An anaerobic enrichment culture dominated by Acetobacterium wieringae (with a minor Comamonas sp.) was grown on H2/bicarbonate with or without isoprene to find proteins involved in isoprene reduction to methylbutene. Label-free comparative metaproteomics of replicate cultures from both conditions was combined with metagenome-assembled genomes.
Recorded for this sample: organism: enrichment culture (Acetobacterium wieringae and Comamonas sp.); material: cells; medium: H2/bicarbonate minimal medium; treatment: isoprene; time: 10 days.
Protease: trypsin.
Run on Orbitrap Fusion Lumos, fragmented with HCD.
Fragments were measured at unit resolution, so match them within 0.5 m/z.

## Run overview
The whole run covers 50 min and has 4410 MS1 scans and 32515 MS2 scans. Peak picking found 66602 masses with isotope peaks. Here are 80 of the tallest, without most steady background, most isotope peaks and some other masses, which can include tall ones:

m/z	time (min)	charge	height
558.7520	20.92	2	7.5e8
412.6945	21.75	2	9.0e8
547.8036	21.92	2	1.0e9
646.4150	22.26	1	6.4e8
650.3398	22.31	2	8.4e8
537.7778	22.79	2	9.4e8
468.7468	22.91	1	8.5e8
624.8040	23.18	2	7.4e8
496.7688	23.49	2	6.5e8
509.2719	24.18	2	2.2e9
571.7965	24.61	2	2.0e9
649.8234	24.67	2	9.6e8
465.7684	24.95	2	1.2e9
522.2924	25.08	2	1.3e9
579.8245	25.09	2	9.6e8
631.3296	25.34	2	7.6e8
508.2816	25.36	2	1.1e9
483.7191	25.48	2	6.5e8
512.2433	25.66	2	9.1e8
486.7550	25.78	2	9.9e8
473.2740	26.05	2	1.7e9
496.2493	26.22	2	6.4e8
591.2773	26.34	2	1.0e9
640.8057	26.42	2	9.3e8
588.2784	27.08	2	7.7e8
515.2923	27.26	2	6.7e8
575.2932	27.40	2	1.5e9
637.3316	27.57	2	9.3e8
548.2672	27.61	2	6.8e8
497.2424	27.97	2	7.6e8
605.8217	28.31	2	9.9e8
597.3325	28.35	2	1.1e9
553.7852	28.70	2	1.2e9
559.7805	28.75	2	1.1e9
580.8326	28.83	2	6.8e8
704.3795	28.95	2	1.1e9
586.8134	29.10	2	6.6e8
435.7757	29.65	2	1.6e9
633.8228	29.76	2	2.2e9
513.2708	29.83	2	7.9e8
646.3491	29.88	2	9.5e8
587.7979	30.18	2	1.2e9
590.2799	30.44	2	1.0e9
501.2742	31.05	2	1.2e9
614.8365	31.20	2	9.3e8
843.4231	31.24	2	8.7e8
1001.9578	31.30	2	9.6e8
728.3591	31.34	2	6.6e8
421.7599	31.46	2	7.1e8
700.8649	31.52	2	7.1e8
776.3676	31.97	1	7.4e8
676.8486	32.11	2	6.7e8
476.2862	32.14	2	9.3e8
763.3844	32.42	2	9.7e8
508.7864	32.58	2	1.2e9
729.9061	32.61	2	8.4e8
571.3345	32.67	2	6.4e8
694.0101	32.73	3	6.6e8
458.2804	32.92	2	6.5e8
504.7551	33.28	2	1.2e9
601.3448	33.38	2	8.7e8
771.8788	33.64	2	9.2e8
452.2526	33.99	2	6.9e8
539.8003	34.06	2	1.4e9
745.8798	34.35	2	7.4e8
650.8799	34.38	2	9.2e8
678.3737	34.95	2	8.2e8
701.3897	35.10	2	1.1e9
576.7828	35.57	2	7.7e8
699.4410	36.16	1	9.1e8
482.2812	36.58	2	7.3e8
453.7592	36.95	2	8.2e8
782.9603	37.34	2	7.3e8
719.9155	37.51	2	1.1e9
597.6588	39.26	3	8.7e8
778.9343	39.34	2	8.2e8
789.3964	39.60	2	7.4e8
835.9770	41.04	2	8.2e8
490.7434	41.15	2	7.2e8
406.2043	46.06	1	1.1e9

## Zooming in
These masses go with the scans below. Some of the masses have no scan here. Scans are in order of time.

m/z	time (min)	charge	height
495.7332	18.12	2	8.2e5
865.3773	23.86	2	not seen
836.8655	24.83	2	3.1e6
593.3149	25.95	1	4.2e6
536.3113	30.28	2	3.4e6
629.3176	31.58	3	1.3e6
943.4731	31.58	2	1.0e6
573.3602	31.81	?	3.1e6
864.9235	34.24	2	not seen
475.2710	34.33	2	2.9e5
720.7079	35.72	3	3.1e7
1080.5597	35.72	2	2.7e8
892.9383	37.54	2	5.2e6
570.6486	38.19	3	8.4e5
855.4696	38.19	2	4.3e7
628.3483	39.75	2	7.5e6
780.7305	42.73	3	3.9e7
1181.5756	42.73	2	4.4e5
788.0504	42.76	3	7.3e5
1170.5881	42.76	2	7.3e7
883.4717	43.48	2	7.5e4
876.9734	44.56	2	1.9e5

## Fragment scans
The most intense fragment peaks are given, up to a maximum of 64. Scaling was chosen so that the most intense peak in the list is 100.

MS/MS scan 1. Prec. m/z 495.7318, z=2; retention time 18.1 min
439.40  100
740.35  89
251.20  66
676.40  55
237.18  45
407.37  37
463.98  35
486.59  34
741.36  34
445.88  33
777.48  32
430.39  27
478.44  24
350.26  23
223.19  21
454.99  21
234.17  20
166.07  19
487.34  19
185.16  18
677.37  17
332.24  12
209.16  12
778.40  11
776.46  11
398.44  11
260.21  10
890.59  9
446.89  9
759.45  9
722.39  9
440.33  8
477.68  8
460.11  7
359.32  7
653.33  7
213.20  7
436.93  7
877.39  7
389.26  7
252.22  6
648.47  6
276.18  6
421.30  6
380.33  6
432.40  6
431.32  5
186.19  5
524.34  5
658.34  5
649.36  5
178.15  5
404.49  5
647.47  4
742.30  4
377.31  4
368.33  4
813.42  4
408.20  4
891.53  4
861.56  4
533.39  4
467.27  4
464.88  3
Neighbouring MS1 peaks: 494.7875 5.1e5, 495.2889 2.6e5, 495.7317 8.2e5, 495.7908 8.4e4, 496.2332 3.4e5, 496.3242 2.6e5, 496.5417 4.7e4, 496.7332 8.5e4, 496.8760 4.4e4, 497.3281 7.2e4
Top candidate: LHSEM[Oxidation]TEK 99%
Peak identities:
439.40	y7++
740.35	y6+
251.20	b2+
486.59	p-H2O++
741.36	y6+ iso1
430.39	y7-H2O++
223.19	a2+
234.17	b4++ or b2-NH3+
722.39	y6-H2O+
359.32	y3-H2O+
653.33	y5+
877.39	y7+
276.18	y2+
524.34	y4+
377.31	y3+
467.27	b4+

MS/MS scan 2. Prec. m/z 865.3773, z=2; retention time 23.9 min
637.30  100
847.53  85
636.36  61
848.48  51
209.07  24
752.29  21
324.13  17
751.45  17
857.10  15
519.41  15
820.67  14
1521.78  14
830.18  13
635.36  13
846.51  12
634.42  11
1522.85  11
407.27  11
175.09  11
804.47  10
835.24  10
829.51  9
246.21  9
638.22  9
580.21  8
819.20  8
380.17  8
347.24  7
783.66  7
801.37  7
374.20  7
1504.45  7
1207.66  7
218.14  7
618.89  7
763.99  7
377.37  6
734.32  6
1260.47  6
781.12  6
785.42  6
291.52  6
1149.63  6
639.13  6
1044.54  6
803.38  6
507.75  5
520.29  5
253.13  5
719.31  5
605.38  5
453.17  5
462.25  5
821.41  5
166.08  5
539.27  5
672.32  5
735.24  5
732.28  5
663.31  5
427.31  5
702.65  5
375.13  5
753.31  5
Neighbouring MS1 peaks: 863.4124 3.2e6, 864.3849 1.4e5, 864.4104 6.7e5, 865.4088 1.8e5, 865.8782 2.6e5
Top candidate: AHDEQNEC[Carbamidomethyl]NIGDTVK 99%
Peak identities:
209.07	b2+
752.29	y13-H2O++
324.13	b3+
519.41	y5+
1521.78	y13+
830.18	y14++
1522.85	y13+ iso1
246.21	y2+
347.24	y3+
1260.47	y11-NH3+
1149.63	y10+
520.29	y5+ iso1
453.17	b4+
462.25	y4+

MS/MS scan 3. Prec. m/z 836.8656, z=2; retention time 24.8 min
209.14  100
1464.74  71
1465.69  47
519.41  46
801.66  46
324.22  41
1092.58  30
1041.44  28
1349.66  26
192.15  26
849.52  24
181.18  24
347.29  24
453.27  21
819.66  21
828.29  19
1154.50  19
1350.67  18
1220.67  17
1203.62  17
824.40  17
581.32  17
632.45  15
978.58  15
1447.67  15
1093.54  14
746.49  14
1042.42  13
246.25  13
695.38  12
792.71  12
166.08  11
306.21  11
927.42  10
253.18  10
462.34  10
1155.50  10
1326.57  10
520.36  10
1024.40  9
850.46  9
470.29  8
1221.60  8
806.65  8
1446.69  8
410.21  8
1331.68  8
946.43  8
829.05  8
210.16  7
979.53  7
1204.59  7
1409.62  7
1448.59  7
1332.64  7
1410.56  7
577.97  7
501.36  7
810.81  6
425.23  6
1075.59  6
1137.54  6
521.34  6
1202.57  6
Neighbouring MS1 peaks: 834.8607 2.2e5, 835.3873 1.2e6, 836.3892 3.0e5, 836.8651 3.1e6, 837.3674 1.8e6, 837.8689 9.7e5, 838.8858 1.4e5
Compared with scan 2, the neutral mass is about 57.02 Da lighter. Shared peaks include that scan's b2+, b3+, b4+, y2+, y3+, y4+ and y5+. Shifted by that mass, divided by the ion's charge: that scan's y10+ to 1092.58, y13+ to 1464.74, y14++ to 801.66.
Top candidate: AHDEQNECNIGDTVK 99%
Peak identities:
209.14	b2+
1464.74	y13+
1465.69	y13+ iso1
519.41	y5+
801.66	y14++
324.22	b3+
1092.58	y10+
1041.44	b9+
1349.66	y12+
192.15	b2-NH3+
849.52	y8+
181.18	a2+
347.29	y3+
453.27	b4+
1154.50	b10+
1350.67	y12+ iso1
1220.67	y11+
1203.62	y11-NH3+
824.40	b7+
581.32	b5+
632.45	y6+
978.58	y9+
1447.67	y13-NH3+
1093.54	y10+ iso1
746.49	y7+
1042.42	b9+ iso1
246.25	y2+
695.38	b6+
306.21	b3-H2O+
927.42	b8+
462.34	y4+
1155.50	b10+ iso1
1326.57	b12+
520.36	y5+ iso1
1024.40	b9-NH3+
850.46	y8+ iso1
1221.60	y11+ iso1
1446.69	y13-H2O+
1331.68	y12-H2O+
979.53	y9+ iso1
1204.59	y11-NH3+ iso1
1409.62	b13-H2O+
1448.59	y13-NH3+ iso1
577.97	b10++
501.36	y5-H2O+
425.23	a4+
1075.59	y10-NH3+
1137.54	b10-NH3+
1202.57	y11-H2O+

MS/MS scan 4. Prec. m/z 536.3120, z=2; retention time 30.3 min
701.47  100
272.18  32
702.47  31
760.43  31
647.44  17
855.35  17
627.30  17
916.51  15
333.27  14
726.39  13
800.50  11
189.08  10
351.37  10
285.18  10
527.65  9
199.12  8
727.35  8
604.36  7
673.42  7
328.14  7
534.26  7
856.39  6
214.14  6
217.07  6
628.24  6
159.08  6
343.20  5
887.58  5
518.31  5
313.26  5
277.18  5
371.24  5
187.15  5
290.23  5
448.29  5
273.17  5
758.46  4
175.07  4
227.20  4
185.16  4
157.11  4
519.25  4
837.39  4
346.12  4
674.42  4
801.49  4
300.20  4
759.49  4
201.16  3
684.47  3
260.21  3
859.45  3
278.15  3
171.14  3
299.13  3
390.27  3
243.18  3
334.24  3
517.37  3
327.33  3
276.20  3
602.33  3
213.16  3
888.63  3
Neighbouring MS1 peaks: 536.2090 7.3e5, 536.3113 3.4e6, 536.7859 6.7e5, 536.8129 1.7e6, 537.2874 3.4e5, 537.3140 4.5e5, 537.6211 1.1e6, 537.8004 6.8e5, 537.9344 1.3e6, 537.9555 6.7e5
Top candidate: TGLVPSQITR 99%
Peak identities:
701.47	y6+
272.18	b3+
702.47	y6+ iso1
800.50	y7+
351.37	y6++
527.65	p-H2O++
604.36	y5+
159.08	b2+
343.20	a4+
175.07	y1+
157.11	y1-H2O+
801.49	y7+ iso1
684.47	y6-NH3+
517.37	y4+
276.20	y2+

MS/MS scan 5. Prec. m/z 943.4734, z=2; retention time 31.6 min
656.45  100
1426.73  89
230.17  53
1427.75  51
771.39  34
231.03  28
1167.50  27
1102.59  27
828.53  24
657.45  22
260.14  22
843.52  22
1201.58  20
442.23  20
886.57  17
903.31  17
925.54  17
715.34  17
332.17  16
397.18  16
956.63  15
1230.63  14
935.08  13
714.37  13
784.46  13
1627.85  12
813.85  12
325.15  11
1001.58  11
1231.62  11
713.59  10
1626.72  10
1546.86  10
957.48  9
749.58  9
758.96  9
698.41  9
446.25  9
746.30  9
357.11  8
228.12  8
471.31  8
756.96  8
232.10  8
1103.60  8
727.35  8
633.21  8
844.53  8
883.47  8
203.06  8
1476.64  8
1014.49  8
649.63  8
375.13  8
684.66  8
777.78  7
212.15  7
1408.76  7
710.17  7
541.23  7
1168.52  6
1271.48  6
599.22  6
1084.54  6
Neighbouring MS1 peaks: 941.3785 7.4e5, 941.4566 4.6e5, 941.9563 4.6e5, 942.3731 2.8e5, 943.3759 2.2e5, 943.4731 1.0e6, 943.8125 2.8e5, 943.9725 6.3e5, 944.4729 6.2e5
Top candidate: TETKPQVTDDDPLADIK 99%
Peak identities:
656.45	y6+
1426.73	y13+
1427.75	y13+ iso1
771.39	y7+
1102.59	y10+
828.53	y15++
657.45	y6+ iso1
260.14	y2+
1201.58	y11+
442.23	b4-H2O+
886.57	y8+
332.17	b3+
1230.63	b11+
784.46	b7+
1627.85	b15+ iso1
1001.58	y9+
1231.62	b11+ iso1
1626.72	b15+
446.25	y4+
1103.60	y10+ iso1
203.06	a2+
375.13	y3+
777.78	y14++
1408.76	y13-H2O+
541.23	y5-H2O+
1084.54	y10-H2O+

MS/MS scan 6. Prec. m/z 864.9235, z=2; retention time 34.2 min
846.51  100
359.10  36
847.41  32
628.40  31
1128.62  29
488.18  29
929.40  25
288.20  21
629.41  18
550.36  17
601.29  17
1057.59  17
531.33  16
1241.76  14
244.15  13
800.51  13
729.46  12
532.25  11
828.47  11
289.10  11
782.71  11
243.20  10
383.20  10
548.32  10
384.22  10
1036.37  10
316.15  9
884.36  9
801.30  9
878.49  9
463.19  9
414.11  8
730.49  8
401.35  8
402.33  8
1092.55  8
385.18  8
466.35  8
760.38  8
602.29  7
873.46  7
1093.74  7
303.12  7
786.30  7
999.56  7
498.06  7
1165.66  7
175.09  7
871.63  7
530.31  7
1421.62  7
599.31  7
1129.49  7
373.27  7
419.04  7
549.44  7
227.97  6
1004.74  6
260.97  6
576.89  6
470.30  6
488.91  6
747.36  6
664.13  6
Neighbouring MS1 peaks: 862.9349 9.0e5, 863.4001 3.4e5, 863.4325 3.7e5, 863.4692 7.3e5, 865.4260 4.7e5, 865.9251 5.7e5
Top candidate: [Carbamyl]-SDIEIAQEATPQDIR 90%
Peak identities:
359.10	b3+
628.40	y5+
1128.62	y10+
488.18	b4+
929.40	b8+ or y8+
288.20	y2+
601.29	b5+
1057.59	y9+
531.33	y4+
1241.76	y11+
800.51	y7+
729.46	y6+
602.29	b5+ iso1
175.09	y1+
1129.49	y10+ iso1
227.97	b2-H2O+
470.30	b4-H2O+

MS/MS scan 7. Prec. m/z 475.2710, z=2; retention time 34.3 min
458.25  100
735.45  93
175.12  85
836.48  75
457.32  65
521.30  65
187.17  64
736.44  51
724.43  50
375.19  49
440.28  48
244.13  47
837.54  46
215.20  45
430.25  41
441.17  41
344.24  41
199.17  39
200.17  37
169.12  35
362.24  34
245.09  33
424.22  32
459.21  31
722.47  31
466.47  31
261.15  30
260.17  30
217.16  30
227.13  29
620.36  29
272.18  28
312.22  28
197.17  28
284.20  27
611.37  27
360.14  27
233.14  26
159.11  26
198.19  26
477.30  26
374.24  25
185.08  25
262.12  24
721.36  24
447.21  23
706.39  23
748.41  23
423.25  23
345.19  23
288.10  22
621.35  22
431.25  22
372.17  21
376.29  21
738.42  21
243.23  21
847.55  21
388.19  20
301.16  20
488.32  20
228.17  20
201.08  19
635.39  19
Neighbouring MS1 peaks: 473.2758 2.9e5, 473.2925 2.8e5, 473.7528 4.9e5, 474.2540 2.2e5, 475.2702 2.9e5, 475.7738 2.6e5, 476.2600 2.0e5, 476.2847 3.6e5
Top candidate: LTDVFNIK 95%
Peak identities:
735.45	y6+
836.48	y7+
521.30	y4+
187.17	a2+
736.44	y6+ iso1
837.54	y7+ iso1
215.20	b2+
466.47	p-H2O++
261.15	y4++
260.17	y2+
620.36	y5+
312.22	b3-H2O+
197.17	b2-H2O+
374.24	y3+
243.23	y2-NH3+

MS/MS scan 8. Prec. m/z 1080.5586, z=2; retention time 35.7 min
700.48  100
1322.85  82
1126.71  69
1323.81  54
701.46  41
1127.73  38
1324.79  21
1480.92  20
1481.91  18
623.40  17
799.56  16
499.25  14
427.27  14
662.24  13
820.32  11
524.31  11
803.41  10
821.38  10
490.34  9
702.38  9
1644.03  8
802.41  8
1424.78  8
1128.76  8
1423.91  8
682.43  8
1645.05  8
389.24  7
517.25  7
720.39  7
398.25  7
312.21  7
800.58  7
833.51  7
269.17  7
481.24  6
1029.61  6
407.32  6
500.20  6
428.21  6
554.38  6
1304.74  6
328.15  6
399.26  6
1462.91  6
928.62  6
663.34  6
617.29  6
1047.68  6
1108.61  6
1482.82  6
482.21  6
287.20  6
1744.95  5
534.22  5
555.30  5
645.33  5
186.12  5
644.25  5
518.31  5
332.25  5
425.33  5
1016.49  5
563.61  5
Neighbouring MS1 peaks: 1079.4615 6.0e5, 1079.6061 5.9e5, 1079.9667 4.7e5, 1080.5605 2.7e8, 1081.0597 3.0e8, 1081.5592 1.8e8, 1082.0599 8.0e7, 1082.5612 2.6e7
Top candidate: ANTETYGTPVPTEVPLTIEK 99%
Peak identities:
700.48	y6+
1322.85	y12+
1126.71	y10+
1323.81	y12+ iso1
701.46	y6+ iso1
1127.73	y10+ iso1
1480.92	y14+
1481.91	y14+ iso1
799.56	y7+
499.25	b5-H2O+
662.24	y12++ or b6-H2O+
820.32	b8-H2O+
490.34	y4+
1644.03	y15+
1424.78	y13+ iso1
1423.91	y13+
682.43	y6-H2O+
1645.05	y15+ iso1
389.24	y3+
517.25	b5+
720.39	b7-NH3+
398.25	b4-H2O+
800.58	y7+ iso1
269.17	b3-H2O+
1029.61	y9+
1304.74	y12-H2O+
1462.91	y14-H2O+
928.62	y8+
1108.61	y10-H2O+
287.20	b3+
1744.95	y16+
186.12	b2+
1016.49	b10-H2O+

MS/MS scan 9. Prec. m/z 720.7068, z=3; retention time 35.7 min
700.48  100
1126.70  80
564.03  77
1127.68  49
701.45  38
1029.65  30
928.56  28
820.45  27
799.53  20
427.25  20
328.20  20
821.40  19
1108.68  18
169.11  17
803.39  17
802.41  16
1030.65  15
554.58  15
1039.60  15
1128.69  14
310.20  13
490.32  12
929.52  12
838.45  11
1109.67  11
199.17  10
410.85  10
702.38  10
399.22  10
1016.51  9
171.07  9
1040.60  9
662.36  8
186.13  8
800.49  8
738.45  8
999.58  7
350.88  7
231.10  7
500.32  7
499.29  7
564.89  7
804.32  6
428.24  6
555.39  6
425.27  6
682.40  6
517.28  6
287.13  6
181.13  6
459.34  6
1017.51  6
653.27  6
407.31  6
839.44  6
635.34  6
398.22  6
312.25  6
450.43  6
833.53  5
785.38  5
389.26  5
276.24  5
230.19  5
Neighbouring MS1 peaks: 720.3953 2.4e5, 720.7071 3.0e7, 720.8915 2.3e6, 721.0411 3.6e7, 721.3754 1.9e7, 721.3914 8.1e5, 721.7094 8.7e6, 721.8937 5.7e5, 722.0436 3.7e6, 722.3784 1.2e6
The same neutral mass as scan 8, in a different charge state and at about the same time. Recurring here: that scan's b5+, y3+, y4+, y6+, y7+, y8+, y9+ and y10+.
Top candidate: ANTETYGTPVPTEVPLTIEK 99%
Peak identities:
700.48	y6+
1126.70	y10+
564.03	y10++
1127.68	y10+ iso1
701.45	y6+ iso1
1029.65	y9+
928.56	y8+
820.45	b8-H2O+
799.53	y7+
1108.68	y10-H2O+
169.11	b2-NH3+
1030.65	y9+ iso1
490.32	y4+
929.52	y8+ iso1
838.45	b8+
1109.67	y10-H2O+ iso1
399.22	b4-NH3+
1016.51	b10-H2O+
662.36	b6-H2O+ or y12++
186.13	b2+
800.49	y7+ iso1
350.88	y6++
500.32	b5-NH3+
499.29	b5-H2O+
682.40	y6-H2O+
517.28	b5+
287.13	b3+
839.44	b8+ iso1
398.22	b4-H2O+
389.26	y3+
276.24	y2+

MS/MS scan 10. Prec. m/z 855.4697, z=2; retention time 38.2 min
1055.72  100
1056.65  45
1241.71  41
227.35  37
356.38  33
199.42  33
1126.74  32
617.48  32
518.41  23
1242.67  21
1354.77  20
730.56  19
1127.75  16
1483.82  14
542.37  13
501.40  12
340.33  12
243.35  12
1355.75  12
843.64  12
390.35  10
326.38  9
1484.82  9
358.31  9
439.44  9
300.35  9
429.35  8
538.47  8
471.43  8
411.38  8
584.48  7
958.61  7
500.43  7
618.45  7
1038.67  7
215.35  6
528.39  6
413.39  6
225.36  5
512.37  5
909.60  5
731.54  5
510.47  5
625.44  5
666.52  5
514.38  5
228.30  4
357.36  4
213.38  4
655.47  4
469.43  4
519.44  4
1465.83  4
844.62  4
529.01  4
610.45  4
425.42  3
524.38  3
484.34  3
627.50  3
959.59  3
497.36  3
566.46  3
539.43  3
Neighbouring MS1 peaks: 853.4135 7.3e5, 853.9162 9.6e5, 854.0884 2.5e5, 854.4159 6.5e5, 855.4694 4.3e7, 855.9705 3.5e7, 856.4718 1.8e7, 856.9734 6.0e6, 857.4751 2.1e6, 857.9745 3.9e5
Top candidate: LLELDAPDIIVQNEK 99%
Peak identities:
1055.72	y9+
1056.65	y9+ iso1
1241.71	y11+
227.35	b2+
356.38	b3+
199.42	a2+
1126.74	y10+
617.48	y5+
518.41	y4+
1242.67	y11+ iso1
1354.77	y12+
730.56	y6+
1127.75	y10+ iso1
1483.82	y13+
501.40	y4-NH3+
1355.75	y12+ iso1
843.64	y7+
390.35	y3+
1484.82	y13+ iso1
584.48	b5+
958.61	y8+
500.43	y4-H2O+
618.45	y5+ iso1
1038.67	y9-NH3+
528.39	y9++
413.39	y7-H2O++
731.54	y6+ iso1
357.36	b3+ iso1
655.47	b6+
469.43	b4+
519.44	y4+ iso1
1465.83	y13-H2O+
844.62	y7+ iso1
627.50	a6+
959.59	y8+ iso1
566.46	b5-H2O+

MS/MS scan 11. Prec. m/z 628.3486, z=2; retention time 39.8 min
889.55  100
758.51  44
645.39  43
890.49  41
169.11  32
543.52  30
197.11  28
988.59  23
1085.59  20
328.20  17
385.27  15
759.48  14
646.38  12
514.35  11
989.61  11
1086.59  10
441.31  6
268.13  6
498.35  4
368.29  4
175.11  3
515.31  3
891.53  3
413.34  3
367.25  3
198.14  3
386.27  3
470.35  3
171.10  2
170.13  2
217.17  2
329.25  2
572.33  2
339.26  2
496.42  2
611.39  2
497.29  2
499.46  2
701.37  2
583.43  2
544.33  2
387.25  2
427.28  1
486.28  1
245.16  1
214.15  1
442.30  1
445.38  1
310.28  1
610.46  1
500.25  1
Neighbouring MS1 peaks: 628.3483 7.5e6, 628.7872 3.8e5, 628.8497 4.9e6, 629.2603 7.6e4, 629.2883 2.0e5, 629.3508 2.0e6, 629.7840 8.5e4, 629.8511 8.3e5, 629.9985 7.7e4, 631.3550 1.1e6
Top candidate: GLPVMIMEPLR 99%
Peak identities:
889.55	y7+
758.51	y6+
645.39	y5+
890.49	y7+ iso1
543.52	y9++
988.59	y8+
1085.59	y9+
385.27	y3+
759.48	y6+ iso1
646.38	y5+ iso1
514.35	y4+
989.61	y8+ iso1
1086.59	y9+ iso1
268.13	b3+
498.35	b5+
368.29	y3-NH3+
175.11	y1+
515.31	y4+ iso1
386.27	y3+ iso1
470.35	a5+
171.10	b2+
611.39	b6+
499.46	b5+ iso1

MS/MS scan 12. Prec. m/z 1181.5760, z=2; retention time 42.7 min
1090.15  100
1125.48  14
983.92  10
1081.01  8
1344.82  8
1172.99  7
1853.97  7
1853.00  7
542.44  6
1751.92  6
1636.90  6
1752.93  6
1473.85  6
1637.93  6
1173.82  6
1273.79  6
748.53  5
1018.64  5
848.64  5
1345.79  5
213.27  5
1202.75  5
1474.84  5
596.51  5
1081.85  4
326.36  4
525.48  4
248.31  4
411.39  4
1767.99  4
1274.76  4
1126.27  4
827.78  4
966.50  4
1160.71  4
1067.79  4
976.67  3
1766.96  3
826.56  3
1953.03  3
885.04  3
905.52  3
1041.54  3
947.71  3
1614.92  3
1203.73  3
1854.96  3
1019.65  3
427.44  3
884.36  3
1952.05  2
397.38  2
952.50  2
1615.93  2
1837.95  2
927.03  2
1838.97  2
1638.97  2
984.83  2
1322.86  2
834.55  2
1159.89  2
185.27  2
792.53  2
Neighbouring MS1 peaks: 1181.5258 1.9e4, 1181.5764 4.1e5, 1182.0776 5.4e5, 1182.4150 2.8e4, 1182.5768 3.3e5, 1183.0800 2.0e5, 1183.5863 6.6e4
Top candidate: IAPDLTDYEAALAAVTEANYTK plus a sodium ion in place of a proton (+21.982 Da), site not determined 90%
Peak identities:
1125.48	y21++
983.92	y18++
1081.01	y20-H2O++ or y20-NH3++
1853.97	y17+ iso1
1853.00	y17+
1751.92	y16+
1636.90	y15+
1752.93	y16+ iso1
1473.85	y14+
1637.93	y15+ iso1
848.64	y7+
1202.75	y11+
1474.84	y14+ iso1
596.51	y5+
525.48	y4+
248.31	y2+
411.39	y3+
1767.99	b17+ iso1
1160.71	b11+
1766.96	b17+
1953.03	b19+ iso1
947.71	y8+
1203.73	y11+ iso1
1952.05	b19+
397.38	b4+
1615.93	b16+
1837.95	b18+
927.03	y17++
1838.97	b18+ iso1
185.27	b2+

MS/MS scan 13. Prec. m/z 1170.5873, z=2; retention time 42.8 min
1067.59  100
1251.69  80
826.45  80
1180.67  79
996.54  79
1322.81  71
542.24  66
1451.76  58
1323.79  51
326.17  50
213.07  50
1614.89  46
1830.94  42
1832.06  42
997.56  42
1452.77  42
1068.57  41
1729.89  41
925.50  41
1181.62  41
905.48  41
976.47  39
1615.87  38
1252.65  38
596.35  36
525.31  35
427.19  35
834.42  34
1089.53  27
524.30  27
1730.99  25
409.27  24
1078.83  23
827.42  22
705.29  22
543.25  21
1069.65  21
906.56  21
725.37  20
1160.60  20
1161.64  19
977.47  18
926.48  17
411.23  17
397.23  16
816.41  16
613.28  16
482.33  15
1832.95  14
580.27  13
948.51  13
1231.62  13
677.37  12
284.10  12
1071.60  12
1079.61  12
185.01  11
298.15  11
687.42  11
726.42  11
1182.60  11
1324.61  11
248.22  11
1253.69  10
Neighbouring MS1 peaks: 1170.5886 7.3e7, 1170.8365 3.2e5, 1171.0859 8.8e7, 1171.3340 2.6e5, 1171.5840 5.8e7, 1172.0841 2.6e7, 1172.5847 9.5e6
Against scan 12, this peptide measures about 21.98 Da lighter. The peaks in common include scan 12's b4+, b11+, y2+, y3+, y4+ and y5+. Shifted by that mass: scan 12's y7+ to 826.45, y8+ to 925.50, y11+ to 1180.67, y14+ to 1451.76, y15+ to 1614.89.
Top candidate: IAPDLTDYEAALAAVTEANYTK 99%
Peak identities:
1067.59	y10+
1251.69	y12+
826.45	y7+
1180.67	y11+
996.54	y9+
1322.81	y13+
1451.76	y14+
1323.79	y13+ iso1
1614.89	y15+
1830.94	y17+
1832.06	y17+ iso1
997.56	y9+ iso1
1452.77	y14+ iso1
1068.57	y10+ iso1
1729.89	y16+
925.50	y8+
1181.62	y11+ iso1
1252.65	y12+ iso1
596.35	y5+
525.31	y4+
1089.53	b10+
1730.99	y16+ iso1
1078.83	y20++
827.42	y7+ iso1
725.37	y6+
1160.60	b11+
926.48	y8+ iso1
411.23	y3+
397.23	b4+
482.33	a5+
1071.60	b10-H2O+
726.42	b7+
248.22	y2+

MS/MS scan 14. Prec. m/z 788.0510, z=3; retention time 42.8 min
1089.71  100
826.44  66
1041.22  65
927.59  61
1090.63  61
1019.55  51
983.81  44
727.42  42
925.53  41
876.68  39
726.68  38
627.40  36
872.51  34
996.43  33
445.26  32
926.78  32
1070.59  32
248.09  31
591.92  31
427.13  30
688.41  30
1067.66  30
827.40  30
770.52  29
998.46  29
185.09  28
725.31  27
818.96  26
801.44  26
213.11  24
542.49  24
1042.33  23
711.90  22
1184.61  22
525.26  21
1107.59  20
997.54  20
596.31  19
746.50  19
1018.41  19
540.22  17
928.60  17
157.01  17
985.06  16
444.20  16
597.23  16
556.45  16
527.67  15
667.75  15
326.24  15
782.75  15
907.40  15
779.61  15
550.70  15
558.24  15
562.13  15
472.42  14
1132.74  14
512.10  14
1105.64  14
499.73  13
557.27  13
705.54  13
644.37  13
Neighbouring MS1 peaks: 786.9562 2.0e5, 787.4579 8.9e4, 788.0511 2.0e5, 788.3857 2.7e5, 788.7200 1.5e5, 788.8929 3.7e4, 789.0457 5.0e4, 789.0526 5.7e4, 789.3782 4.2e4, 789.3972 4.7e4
The same neutral mass as scan 12, in a different charge state and at about the same time. A modification may sit on another residue here, which would move the fragments between the two sites. Recurring here: scan 12's b2+, y2+, y4+, y5+ and y18++.
Top candidate: IAPDLTDYEAALAAVTEANYTK plus a sodium ion in place of a proton (+21.982 Da), site not determined 90%
Peak identities:
1089.71	y20++
826.44	y7+
1041.22	y19++
983.81	y18++
925.53	y8+
876.68	y16++
996.43	y9+
248.09	y2+
591.92	b11++
1067.66	y10+
827.40	y7+ iso1
185.09	b2+
725.31	y6+
818.96	y15++
525.26	y4+
997.54	y9+ iso1
596.31	y5+
907.40	y8-H2O+

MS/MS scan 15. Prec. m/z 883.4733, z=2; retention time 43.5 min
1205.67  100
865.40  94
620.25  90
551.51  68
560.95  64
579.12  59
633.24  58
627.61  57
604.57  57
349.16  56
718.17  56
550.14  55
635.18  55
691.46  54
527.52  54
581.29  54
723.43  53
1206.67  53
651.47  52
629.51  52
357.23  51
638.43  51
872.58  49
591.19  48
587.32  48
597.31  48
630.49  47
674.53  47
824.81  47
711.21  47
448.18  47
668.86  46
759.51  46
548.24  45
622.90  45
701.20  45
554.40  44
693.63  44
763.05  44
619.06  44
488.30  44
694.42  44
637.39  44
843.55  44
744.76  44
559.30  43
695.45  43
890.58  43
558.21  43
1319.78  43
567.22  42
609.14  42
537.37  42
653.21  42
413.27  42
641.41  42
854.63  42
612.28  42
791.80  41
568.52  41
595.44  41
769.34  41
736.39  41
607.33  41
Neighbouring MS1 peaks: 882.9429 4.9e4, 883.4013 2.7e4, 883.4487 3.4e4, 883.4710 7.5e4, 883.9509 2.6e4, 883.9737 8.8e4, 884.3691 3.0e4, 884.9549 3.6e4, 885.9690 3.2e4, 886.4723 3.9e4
Top candidate: no confident match

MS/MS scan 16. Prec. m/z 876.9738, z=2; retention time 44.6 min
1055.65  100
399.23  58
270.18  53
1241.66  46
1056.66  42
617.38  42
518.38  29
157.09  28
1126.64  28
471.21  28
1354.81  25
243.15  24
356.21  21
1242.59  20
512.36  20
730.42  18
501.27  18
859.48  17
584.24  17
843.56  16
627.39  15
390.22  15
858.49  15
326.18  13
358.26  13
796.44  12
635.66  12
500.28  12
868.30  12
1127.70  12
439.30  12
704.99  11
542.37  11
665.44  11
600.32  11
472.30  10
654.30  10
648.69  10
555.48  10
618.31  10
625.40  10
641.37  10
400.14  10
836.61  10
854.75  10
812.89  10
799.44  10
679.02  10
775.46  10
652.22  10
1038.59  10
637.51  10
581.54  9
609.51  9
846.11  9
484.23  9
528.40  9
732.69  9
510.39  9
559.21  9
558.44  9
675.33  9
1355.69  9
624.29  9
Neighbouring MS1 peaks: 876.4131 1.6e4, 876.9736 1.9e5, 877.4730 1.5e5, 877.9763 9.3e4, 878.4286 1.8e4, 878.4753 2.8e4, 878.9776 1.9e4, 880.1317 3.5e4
Against scan 10, this peptide measures about 43.01 Da heavier. Shared peaks include that scan's y5+, y6+, y7+, y9+, y9++, y10+, y11+ and y12+. Shifted by that mass: that scan's b2+ to 270.18, b3+ to 399.23, b4+ to 512.36, b5+ to 627.39.
Top candidate: [Carbamyl]-LLELDAPDIIVQNEK 90%
Peak identities:
1055.65	y9+
399.23	b3+
270.18	b2+
1241.66	y11+
1056.66	y9+ iso1
617.38	y5+
518.38	y4+
157.09	b1+
1126.64	y10+
1354.81	y12+
1242.59	y11+ iso1
512.36	b4+
730.42	y6+
501.27	y4-NH3+
843.56	y7+
627.39	b5+
390.22	y3+
500.28	y4-H2O+
868.30	p-H2O++
1127.70	y10+ iso1
600.32	y5-NH3+
618.31	y5+ iso1
400.14	b3+ iso1
1038.59	y9-NH3+
528.40	y9++
1355.69	y12+ iso1

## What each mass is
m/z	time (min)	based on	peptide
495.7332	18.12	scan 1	LHSEM[Oxidation]TEK
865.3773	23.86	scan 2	AHDEQNEC[Carbamidomethyl]NIGDTVK
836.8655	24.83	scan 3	AHDEQNECNIGDTVK
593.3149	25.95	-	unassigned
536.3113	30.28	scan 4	TGLVPSQITR
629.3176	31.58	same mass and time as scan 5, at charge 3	TETKPQVTDDDPLADIK
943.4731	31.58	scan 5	TETKPQVTDDDPLADIK
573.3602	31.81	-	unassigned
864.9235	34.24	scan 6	[Carbamyl]-SDIEIAQEATPQDIR
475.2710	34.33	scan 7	LTDVFNIK
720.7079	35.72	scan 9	ANTETYGTPVPTEVPLTIEK
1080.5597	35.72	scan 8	ANTETYGTPVPTEVPLTIEK
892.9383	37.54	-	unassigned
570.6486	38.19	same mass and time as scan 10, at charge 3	LLELDAPDIIVQNEK
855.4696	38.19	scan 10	LLELDAPDIIVQNEK
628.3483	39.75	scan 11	GLPVMIMEPLR
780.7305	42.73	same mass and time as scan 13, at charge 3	IAPDLTDYEAALAAVTEANYTK
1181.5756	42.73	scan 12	IAPDLTDYEAALAAVTEANYTK, carrying a sodium ion in place of a proton (+21.982 Da) at an undetermined site
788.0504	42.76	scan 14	IAPDLTDYEAALAAVTEANYTK with a sodium ion in place of a proton (+21.982 Da); the site is not settled
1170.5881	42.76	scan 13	IAPDLTDYEAALAAVTEANYTK
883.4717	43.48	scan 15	unassigned
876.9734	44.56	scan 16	[Carbamyl]-LLELDAPDIIVQNEK